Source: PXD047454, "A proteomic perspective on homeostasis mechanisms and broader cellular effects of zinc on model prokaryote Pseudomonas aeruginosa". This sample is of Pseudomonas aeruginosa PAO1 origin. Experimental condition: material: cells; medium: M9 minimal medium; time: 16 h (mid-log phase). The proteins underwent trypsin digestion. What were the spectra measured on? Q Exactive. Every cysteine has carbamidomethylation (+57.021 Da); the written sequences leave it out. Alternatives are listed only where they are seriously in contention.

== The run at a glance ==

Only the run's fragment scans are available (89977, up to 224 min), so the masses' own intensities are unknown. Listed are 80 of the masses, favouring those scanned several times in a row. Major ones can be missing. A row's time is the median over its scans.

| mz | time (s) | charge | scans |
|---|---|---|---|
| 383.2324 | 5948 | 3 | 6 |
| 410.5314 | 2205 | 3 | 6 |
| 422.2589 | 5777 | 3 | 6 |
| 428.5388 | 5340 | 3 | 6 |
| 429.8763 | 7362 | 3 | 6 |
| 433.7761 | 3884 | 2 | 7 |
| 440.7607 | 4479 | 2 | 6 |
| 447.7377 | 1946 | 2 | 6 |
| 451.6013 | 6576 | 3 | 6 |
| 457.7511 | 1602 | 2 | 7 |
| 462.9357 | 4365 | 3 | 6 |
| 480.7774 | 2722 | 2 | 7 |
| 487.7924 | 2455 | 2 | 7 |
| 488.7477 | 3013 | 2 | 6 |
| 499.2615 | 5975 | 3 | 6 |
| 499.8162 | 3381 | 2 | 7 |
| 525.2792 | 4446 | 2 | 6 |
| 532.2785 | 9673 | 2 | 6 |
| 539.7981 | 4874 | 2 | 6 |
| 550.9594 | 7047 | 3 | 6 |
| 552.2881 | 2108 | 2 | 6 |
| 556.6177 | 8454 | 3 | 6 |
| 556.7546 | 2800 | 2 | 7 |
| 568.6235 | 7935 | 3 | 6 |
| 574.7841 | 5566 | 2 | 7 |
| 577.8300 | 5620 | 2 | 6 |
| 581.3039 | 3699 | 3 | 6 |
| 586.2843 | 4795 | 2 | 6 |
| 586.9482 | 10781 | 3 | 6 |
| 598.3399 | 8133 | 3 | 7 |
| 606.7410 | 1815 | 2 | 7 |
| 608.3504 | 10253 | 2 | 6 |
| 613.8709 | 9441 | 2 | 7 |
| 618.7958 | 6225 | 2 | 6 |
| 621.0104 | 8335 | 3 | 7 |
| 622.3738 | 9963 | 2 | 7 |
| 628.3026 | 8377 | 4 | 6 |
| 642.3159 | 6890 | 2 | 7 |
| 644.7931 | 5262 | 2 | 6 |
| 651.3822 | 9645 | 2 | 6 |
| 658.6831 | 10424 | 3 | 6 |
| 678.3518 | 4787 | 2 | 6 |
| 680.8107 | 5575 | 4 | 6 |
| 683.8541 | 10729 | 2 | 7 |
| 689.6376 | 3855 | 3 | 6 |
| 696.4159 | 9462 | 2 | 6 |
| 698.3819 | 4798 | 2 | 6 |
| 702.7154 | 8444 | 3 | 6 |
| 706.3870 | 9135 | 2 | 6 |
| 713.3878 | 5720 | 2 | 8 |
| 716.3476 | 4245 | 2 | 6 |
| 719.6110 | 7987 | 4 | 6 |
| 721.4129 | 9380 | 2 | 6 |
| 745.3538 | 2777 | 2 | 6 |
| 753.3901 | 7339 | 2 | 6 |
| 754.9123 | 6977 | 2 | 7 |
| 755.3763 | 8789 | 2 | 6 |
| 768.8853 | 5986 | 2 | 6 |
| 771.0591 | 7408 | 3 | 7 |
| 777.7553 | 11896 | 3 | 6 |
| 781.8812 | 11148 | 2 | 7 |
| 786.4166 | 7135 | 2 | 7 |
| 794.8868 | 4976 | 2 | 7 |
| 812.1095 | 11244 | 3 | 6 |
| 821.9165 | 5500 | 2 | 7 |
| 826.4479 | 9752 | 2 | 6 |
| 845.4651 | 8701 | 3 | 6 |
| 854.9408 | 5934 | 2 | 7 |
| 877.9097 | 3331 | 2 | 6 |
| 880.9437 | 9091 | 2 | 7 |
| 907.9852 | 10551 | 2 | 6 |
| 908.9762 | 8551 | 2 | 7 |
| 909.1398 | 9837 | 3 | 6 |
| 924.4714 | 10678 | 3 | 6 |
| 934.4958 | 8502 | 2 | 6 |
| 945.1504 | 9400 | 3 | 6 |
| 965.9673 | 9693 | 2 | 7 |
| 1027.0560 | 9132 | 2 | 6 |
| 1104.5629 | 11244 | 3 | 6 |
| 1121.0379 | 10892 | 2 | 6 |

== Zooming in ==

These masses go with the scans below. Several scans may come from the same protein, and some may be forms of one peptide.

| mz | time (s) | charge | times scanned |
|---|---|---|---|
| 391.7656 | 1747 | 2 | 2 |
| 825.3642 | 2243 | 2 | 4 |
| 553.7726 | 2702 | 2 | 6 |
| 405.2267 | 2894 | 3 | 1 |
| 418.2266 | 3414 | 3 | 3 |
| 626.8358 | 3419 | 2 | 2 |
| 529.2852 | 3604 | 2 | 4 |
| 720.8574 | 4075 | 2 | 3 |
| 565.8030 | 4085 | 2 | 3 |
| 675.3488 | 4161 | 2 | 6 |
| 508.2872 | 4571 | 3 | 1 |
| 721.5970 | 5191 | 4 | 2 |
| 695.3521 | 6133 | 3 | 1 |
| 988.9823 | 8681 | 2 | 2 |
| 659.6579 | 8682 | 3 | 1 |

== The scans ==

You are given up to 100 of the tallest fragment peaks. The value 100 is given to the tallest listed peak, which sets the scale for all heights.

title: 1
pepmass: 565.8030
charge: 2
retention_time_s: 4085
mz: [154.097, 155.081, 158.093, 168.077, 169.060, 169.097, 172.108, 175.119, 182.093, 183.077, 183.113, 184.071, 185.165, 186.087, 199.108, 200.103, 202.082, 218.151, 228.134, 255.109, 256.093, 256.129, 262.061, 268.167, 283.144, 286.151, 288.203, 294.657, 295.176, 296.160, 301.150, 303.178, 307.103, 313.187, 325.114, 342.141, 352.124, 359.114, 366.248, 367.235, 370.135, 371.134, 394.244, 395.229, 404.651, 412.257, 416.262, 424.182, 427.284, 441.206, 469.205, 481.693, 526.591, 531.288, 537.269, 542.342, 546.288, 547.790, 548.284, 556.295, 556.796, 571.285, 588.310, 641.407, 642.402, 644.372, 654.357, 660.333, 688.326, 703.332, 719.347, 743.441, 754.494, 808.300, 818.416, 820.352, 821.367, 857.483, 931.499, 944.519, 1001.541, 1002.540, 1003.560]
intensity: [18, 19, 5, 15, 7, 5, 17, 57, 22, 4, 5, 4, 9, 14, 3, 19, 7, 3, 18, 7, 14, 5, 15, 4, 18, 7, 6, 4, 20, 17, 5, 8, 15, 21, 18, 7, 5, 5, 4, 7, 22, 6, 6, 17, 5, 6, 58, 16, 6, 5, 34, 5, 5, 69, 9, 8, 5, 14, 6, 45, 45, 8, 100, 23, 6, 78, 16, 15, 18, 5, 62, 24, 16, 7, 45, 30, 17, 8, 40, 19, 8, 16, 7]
Peaks accounted for: 175.119 y1 +R, 303.178 y2 +Q, 588.310 y5 +PST, 294.657 y5^2, 719.347 y6 +M, 818.416 y7 +V, 931.499 y8 +L, 1002.540 y9 +A, 200.103 b2 +QA, 313.187 b3 +L, 412.257 b4 +V, 158.093 y1-NH3, 286.151 y2-NH3, 571.285 y5-NH3, 182.093 b2-H2O, 183.077 b2-NH3, 295.176 b3-H2O, 296.160 b3-NH3, 394.244 b4-H2O, 395.229 b4-NH3, 172.108 a2, 556.796 p-H2O^2
Call: QALVMPSTQR [99%]
From: PslE (pslE, Q9I1N4)

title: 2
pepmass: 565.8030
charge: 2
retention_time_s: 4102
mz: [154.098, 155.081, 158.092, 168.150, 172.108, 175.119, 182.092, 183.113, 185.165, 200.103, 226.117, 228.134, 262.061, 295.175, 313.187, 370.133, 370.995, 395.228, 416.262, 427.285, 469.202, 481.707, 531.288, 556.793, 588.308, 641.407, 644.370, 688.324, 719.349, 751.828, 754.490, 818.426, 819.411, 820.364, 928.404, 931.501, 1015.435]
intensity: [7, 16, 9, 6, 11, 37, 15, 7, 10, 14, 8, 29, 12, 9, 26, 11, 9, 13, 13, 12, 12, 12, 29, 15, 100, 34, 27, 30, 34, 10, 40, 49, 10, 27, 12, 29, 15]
Same precursor as scan 1 and at about the same time. Recurring here: that scan's b2, b3, y1, y5, y6, y7 and y8.
Peaks accounted for: 175.119 y1 +R, 588.308 y5, 719.349 y6 +M, 818.426 y7 +V, 931.501 y8 +L, 200.103 b2 +QA, 313.187 b3 +L, 158.092 y1-NH3, 182.092 b2-H2O, 295.175 b3-H2O, 395.228 b4-NH3, 172.108 a2, 556.793 p-H2O^2
Call: QALVMPSTQR [99%]
From: PslE (pslE, Q9I1N4)

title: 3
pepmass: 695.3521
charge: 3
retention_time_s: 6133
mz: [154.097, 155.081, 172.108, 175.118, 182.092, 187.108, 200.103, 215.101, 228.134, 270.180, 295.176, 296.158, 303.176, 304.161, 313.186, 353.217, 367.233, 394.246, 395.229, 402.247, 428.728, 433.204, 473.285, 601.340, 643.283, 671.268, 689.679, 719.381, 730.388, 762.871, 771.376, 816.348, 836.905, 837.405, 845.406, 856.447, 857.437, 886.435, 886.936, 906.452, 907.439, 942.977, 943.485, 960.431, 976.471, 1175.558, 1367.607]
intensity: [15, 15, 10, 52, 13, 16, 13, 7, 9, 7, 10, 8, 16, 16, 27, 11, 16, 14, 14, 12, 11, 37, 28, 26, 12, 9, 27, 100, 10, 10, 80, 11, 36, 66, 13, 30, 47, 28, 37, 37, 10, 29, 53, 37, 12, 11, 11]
Compared with scan 1, this peptide measures about 953.44 Da heavier. Recurring here: that scan's b2, b3 and y1. Shifted by that mass, divided by the ion's charge: scan 1's y5^2 to 771.376 (y13^2 here).
Peaks accounted for: 175.118 y1 +R, 304.161 y2 +E, 433.204 y3 +E, 857.437 y7, 771.376 y13^2, 836.905 y14^2 +M, 886.435 y15^2 +V, 942.977 y16^2 +L, 200.103 b2 +QA, 313.186 b3 +L, 719.381 b13^2, 762.871 y13-NH3^2, 182.092 b2-H2O, 295.176 b3-H2O, 296.158 b3-NH3, 394.246 b4-H2O, 395.229 b4-NH3, 172.108 a2, 689.679 p-NH3^3, 187.108 internal-VD-CO, 215.101 internal-VD, 837.405 y14^2 13C, 886.936 y15^2 13C, 943.485 y16^2 13C
Call: QALVMPSTQRDPIVDEER [99%]
From: PslE (pslE, Q9I1N4)
Probable co-eluting peptide: VGSVQLNADQLDDEQAVQR (3+, m/z 695.68): 303.176 y2, 402.247 y3, 473.285 y4, 601.340 y5, 730.388 y6, 845.406 y7, 960.431 y8

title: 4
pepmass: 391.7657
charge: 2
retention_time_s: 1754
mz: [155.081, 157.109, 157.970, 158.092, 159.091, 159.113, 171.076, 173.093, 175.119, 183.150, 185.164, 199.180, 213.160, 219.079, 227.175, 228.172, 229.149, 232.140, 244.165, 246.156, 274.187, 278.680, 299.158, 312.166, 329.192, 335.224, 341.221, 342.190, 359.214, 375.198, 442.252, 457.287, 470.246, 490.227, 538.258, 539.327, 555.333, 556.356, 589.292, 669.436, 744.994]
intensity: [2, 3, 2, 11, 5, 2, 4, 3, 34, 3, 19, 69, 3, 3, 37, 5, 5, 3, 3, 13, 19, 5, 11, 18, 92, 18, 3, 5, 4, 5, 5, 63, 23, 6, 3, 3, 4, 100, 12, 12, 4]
Peaks accounted for: 175.119 y1 +R, 232.140 y2 +G, 329.192 y3 +P, 457.287 y4 +K, 229.149 y4^2, 556.356 y5 +V, 278.680 y5^2, 669.436 y6 +L, 335.224 y6^2, 227.175 b2 +LL, 157.109 y1-H2O, 158.092 y1-NH3, 312.166 y3-NH3, 539.327 y5-NH3, 199.180 a2, 155.081 internal-PG, 185.164 internal-LV-CO, 213.160 internal-LV, 228.172 internal-VK
Call: LLVKPGR [99%]
From: PslE (pslE, Q9I1N4)

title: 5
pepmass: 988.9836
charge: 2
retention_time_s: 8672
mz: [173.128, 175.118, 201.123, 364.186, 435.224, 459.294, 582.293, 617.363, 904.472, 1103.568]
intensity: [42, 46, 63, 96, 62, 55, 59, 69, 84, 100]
Peaks accounted for: 459.294 y4, 617.363 y6 +SA, 904.472 y9 +TAD, 1103.568 y11 +AQ, 201.123 b2 +SL, 364.186 b3 +Y, 435.224 b4 +A, 582.293 b5 +F, 173.128 a2
Call: SLYAFYEAQTADSAAQIK [90%]
From: PslE (pslE, Q9I1N4)

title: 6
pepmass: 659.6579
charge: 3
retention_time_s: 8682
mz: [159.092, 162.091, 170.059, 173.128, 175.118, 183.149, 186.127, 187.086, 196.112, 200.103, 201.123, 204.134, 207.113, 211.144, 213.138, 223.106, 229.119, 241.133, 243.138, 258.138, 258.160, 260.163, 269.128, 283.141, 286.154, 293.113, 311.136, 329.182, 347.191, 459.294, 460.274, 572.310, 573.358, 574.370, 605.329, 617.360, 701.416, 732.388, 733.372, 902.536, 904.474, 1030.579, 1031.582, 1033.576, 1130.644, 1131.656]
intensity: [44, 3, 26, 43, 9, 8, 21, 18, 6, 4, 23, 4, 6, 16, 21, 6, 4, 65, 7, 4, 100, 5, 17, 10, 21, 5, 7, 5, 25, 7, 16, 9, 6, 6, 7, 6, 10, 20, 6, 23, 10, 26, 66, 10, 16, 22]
Same neutral mass as scan 5, at another charge and at about the same time. Recurring here: scan 5's b2, y4, y6 and y9.
Peaks accounted for: 459.294 y4, 617.360 y6 +SA, 732.388 y7 +D, 904.474 y9 +TA, 201.123 b2 +SL, 173.128 a2
Call: SLYAFYEAQTADSAAQIK [90%]
From: PslE (pslE, Q9I1N4)
Probable co-eluting peptide: WVESIQLLAEK (2+, m/z 658.37): 286.154 b2, 347.191 y3, 460.274 y4, 573.358 y5, 701.416 y6, 1030.579 y9

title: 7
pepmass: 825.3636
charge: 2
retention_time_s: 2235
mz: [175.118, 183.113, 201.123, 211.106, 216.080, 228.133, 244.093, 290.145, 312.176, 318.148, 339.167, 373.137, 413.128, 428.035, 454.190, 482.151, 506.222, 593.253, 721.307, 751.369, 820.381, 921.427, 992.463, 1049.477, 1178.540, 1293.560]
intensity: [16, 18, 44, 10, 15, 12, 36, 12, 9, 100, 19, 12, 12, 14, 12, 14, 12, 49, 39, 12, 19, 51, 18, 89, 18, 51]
Peaks accounted for: 175.118 y1 +R, 290.145 y2 +D, 506.222 y4 +SE, 593.253 y5 +S, 721.307 y6 +Q, 820.381 y7 +V, 921.427 y8 +T, 992.463 y9 +A, 1049.477 y10 +G, 1178.540 y11 +E, 1293.560 y12 +D, 211.106 b2-H2O, 339.167 b3-H2O, 454.190 b4-H2O, 201.123 a2, 228.133 internal-VQ, 244.093 internal-QD, 373.137 internal-QDE
Call: EVQDEGATVQSSEDR [99%]
From: PslE (pslE, Q9I1N4)

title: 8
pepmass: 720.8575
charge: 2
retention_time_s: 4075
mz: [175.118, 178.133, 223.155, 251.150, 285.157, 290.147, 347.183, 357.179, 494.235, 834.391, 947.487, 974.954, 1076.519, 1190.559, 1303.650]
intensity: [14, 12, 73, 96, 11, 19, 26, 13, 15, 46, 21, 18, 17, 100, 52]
Peaks accounted for: 175.118 y1 +R, 290.147 y2 +D, 834.391 y8, 947.487 y9 +I, 1076.519 y10 +E, 1190.559 y11 +N, 1303.650 y12 +L, 251.150 b2 +HL, 494.235 b4 +NE, 347.183 b3-H2O, 223.155 a2, 357.179 internal-LNE
Call: HLNEIGASSIEDR [99%]
From: PslE (pslE, Q9I1N4)

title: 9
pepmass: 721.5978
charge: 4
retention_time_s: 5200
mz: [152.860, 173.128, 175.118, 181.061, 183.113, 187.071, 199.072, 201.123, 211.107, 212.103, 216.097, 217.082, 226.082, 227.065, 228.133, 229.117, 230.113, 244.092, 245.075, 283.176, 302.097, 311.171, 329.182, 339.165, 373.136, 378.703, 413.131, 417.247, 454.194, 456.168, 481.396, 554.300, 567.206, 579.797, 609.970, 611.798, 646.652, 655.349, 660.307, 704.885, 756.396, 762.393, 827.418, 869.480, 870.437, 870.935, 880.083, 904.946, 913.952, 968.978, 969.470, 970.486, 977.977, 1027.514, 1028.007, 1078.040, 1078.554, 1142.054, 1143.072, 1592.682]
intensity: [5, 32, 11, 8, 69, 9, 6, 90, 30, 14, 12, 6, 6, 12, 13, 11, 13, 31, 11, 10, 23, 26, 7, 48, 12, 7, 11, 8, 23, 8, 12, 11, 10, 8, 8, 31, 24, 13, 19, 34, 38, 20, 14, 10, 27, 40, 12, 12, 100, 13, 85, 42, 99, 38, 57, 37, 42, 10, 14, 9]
Peaks accounted for: 175.118 y1 +R, 417.247 y3 +LE, 554.300 y4 +H, 655.349 y5 +T, 756.396 y6 +T, 378.703 y6^2, 869.480 y7 +L, 704.885 y12^2, 762.393 y13^2 +D, 870.437 y15^2 +SE, 913.952 y16^2 +S, 977.977 y17^2 +Q, 1027.514 y18^2 +V, 1078.040 y19^2 +T, 1142.054 y21^2 +GA, 229.117 b2 +EV, 904.946 y16-H2O^2, 968.978 y17-H2O^2, 969.470 y17-NH3^2, 211.107 b2-H2O, 339.165 b3-H2O, 454.194 b4-H2O, 201.123 a2, 329.182 a3, 187.071 internal-EG, 199.072 internal-SE-H2O, 212.103 internal-PN, 216.097 internal-QS, 217.082 internal-SE, 227.065 internal-DE-H2O, 228.133 internal-VQ, 230.113 internal-GAT, 244.092 internal-QD, 245.075 internal-DE, 302.097 internal-DEG, 373.136 internal-QDE, 870.935 y15^2 13C, 1028.007 y18^2 13C
Call: EVQDEGATVQSSEDRAPNTLTTHLER [99%]
From: PslE (pslE, Q9I1N4)

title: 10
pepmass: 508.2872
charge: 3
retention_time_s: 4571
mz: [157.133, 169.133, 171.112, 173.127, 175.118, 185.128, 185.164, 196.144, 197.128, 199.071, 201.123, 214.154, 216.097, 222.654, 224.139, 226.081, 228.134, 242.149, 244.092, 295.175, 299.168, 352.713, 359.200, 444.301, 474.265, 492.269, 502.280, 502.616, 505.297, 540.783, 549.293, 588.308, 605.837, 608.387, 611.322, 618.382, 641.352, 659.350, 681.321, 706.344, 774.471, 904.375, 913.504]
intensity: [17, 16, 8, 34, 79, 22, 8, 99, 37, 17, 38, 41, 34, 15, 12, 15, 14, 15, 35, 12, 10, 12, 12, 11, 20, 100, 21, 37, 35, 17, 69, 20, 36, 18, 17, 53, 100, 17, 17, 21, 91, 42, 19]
Peaks accounted for: 175.118 y1 +R, 444.301 y3 +LR, 222.654 y3^2, 492.269 y8^2, 549.293 y9^2 +N, 605.837 y10^2 +L, 641.352 y11^2 +A, 242.149 b2 +QI, 540.783 y9-NH3^2, 224.139 b2-H2O, 295.175 b3-H2O, 214.154 a2, 502.280 p-H2O^3, 502.616 p-NH3^3, 157.133 internal-IA-CO, 185.128 internal-IA, 216.097 internal-QD-CO, 228.134 internal-LN, 244.092 internal-QD, 299.168 internal-ALN
Call: QIALNPAQQDLRR [99%]
From: PslE (pslE, Q9I1N4)

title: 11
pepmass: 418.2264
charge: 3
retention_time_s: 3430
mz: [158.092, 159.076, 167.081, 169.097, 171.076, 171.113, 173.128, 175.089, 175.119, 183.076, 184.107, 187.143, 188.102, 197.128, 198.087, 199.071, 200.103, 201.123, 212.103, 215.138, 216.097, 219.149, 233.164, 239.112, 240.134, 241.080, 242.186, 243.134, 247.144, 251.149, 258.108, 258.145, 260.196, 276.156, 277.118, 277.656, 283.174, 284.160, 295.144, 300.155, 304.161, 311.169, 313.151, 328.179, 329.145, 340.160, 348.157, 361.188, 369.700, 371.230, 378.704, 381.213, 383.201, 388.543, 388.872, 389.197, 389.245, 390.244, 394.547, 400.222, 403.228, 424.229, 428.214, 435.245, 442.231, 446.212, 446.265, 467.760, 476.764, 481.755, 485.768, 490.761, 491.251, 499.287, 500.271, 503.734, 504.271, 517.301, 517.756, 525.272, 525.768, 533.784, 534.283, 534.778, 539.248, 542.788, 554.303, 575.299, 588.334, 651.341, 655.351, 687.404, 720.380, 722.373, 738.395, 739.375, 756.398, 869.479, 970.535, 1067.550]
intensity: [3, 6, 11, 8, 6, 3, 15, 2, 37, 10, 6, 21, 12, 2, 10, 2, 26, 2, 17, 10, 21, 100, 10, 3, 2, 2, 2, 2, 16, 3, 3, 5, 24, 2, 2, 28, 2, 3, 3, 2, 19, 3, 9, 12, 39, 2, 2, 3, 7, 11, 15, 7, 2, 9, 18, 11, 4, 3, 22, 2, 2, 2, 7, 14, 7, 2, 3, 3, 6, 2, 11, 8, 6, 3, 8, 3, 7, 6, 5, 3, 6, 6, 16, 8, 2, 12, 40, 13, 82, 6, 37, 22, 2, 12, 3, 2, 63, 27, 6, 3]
Against scan 9, this peptide measures about 1630.70 Da lighter. The peaks in common include that scan's y1, y4, y5, y6, y6^2 and y7.
Peaks accounted for: 175.119 y1 +R, 304.161 y2 +E, 554.303 y4 +HL, 277.656 y4^2, 655.351 y5 +T, 328.179 y5^2, 756.398 y6 +T, 378.704 y6^2, 869.479 y7 +L, 435.245 y7^2, 970.535 y8 +T, 485.768 y8^2, 542.788 y9^2 +N, 394.547 y10^3 +P, 169.097 b2 +AP, 158.092 y1-NH3, 400.222 y3-NH3, 738.395 y6-H2O, 739.375 y6-NH3, 369.700 y6-H2O^2, 476.764 y8-H2O^2, 1067.550 y9-NH3, 533.784 y9-H2O^2, 313.151 internal-PNT, 340.160 internal-TTH
Call: APNTLTTHLER [99%]
From: PslE (pslE, Q9I1N4)

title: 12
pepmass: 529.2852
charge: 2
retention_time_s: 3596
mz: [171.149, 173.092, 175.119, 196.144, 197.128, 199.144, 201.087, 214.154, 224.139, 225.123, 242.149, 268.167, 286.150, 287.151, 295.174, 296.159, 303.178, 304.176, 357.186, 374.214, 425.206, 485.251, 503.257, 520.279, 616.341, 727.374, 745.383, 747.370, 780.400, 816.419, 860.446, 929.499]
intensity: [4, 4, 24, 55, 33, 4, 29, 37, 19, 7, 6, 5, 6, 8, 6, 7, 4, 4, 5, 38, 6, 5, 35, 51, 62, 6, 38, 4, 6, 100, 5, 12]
Peaks accounted for: 175.119 y1 +R, 303.178 y2 +Q, 374.214 y3 +A, 503.257 y4 +E, 616.341 y5 +L, 745.383 y6 +E, 816.419 y7 +A, 929.499 y8 +L, 242.149 b2 +QL, 286.150 y2-NH3, 357.186 y3-NH3, 485.251 y4-H2O, 727.374 y6-H2O, 224.139 b2-H2O, 225.123 b2-NH3, 295.174 b3-H2O, 296.159 b3-NH3, 425.206 b4-NH3, 214.154 a2, 520.279 p-H2O^2, 173.092 internal-AE-CO, 201.087 internal-AE
Call: QLAELEAQR [99%]
From: PslE (pslE, Q9I1N4)

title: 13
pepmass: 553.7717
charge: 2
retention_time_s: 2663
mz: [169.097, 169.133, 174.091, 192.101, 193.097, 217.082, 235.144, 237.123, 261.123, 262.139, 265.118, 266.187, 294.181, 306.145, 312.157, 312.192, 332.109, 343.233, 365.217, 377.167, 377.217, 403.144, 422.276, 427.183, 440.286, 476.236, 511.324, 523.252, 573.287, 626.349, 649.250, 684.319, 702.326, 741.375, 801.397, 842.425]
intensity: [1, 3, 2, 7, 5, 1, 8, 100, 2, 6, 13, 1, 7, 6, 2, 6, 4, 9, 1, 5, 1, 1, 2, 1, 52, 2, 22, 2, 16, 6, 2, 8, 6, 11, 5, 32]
Peaks accounted for: 343.233 y3 +PVK, 440.286 y4 +P, 511.324 y5 +A, 626.349 y6 +D, 741.375 y7 +D, 842.425 y8 +T, 265.118 b2 +TY, 422.276 y4-H2O, 649.250 b6-H2O, 237.123 a2, 169.097 internal-AP, 217.082 internal-TD, 294.181 internal-PPV, 332.109 internal-TDD, 365.217 internal-APPV, 403.144 internal-TDDA
Call: TYTDDAPPVK [99%]
From: PslE (pslE, Q9I1N4)
Probable co-eluting peptide: AAYVEPVDDK (2+, m/z 553.77): 262.139 y2, 306.145 b3, 377.167 y3, 476.236 y4, 573.287 y5, 702.326 y6, 801.397 y7

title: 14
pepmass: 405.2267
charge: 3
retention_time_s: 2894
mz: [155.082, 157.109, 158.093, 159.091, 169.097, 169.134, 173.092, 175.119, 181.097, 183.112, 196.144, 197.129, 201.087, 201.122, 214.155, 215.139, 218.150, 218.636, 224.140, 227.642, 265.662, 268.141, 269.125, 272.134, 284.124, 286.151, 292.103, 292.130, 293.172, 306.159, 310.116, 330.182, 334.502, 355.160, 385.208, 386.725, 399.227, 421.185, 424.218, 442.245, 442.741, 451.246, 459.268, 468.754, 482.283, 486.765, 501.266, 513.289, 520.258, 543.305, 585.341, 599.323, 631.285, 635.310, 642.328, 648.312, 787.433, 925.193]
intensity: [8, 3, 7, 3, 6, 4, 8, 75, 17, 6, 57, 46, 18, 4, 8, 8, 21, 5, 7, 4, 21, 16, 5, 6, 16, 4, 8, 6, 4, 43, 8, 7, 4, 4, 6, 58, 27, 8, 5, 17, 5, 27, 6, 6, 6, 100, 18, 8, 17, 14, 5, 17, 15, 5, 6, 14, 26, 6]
Peaks accounted for: 175.119 y1 +R, 265.662 y4^2 +AQR, 330.182 y5^2 +E, 386.725 y6^2 +L, 451.246 y7^2 +E, 486.765 y8^2 +A, 543.305 y9^2 +L, 157.109 y1-H2O, 158.093 y1-NH3, 513.289 y4-NH3, 642.328 y5-NH3, 224.140 b2-H2O, 424.218 b4-H2O, 214.155 a2, 399.227 p-H2O^3, 173.092 internal-AE-CO, 201.087 internal-AE
Call: QLAELEAQRR [99%]
From: PslE (pslE, Q9I1N4)

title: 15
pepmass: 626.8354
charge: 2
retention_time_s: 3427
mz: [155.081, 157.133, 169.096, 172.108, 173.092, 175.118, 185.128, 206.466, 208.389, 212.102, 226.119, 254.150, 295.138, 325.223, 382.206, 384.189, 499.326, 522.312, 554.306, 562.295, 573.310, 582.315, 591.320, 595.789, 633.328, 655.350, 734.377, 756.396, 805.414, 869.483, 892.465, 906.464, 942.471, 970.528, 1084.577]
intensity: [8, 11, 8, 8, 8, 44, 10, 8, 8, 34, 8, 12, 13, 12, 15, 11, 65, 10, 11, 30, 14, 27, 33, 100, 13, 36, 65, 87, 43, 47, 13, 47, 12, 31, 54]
Same neutral mass as scan 11, in a different charge state and at about the same time. The peaks in common include that scan's b2, y1, y4, y5, y6, y7 and y8.
Peaks accounted for: 175.118 y1 +R, 554.306 y4 +HLE, 655.350 y5 +T, 756.396 y6 +T, 869.483 y7 +L, 970.528 y8 +T, 1084.577 y9 +N, 591.320 y10^2 +P, 169.096 b2 +AP, 384.189 b4 +NT, 582.315 y10-H2O^2, 212.102 internal-PN
Call: APNTLTTHLER [99%]
From: PslE (pslE, Q9I1N4)
Probable co-eluting peptide: ALYTATATATGGR (2+, m/z 627.33): 185.128 b2, 562.295 y6, 633.328 y7, 734.377 y8, 805.414 y9, 906.464 y10

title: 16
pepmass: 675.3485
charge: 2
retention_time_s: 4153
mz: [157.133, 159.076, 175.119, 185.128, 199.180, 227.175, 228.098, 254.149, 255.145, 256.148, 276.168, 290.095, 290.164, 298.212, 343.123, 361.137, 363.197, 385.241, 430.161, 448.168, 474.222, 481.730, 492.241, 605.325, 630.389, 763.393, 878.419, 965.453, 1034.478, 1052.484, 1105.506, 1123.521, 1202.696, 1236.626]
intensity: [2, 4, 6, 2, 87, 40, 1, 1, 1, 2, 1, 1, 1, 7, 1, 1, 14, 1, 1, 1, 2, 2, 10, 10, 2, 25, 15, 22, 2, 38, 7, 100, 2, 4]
Peaks accounted for: 175.119 y1 +R, 276.168 y2 +T, 363.197 y3 +S, 492.241 y4 +E, 605.325 y5 +L, 763.393 y7 +SA, 878.419 y8 +D, 965.453 y9 +S, 1052.484 y10 +S, 1123.521 y11 +A, 227.175 b2 +LI, 298.212 b3 +A, 385.241 b4 +S, 1034.478 y10-H2O, 1105.506 y11-H2O, 199.180 a2, 157.133 internal-IA-CO, 159.076 internal-AS, 185.128 internal-IA, 290.095 internal-SSD, 361.137 internal-ASSD
Call: LIASSDSALESTR [99%]
From: PslE (pslE, Q9I1N4)

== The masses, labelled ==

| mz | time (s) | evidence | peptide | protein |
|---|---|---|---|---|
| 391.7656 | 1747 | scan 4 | LLVKPGR | pslE |
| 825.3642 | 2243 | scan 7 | EVQDEGATVQSSEDR | pslE |
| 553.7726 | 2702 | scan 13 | TYTDDAPPVK | pslE |
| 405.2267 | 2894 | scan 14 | QLAELEAQRR | pslE |
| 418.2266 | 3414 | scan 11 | APNTLTTHLER | pslE |
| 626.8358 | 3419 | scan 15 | APNTLTTHLER | pslE |
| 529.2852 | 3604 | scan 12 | QLAELEAQR | pslE |
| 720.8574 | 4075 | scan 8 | HLNEIGASSIEDR | pslE |
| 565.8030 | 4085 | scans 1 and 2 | QALVMPSTQR | pslE |
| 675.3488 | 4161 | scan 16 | LIASSDSALESTR | pslE |
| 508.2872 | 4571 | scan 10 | QIALNPAQQDLRR | pslE |
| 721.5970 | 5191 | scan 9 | EVQDEGATVQSSEDRAPNTLTTHLER | pslE |
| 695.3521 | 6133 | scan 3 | QALVMPSTQRDPIVDEER | pslE |
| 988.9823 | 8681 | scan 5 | SLYAFYEAQTADSAAQIK | pslE |
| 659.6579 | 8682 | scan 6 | SLYAFYEAQTADSAAQIK | pslE |

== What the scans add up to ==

- Scans 1, 2, 3, 4, 5, 6, 7, 8, 9, 10, 11, 12, 13, 14, 15 and 16: 13 peptides of PslE (pslE, Q9I1N4). These scans cover residues 49-55, 67-84, 204-221, 230-242, 263-275, 290-302, 317-326, 338-363 and 385-394 of its 662 residues.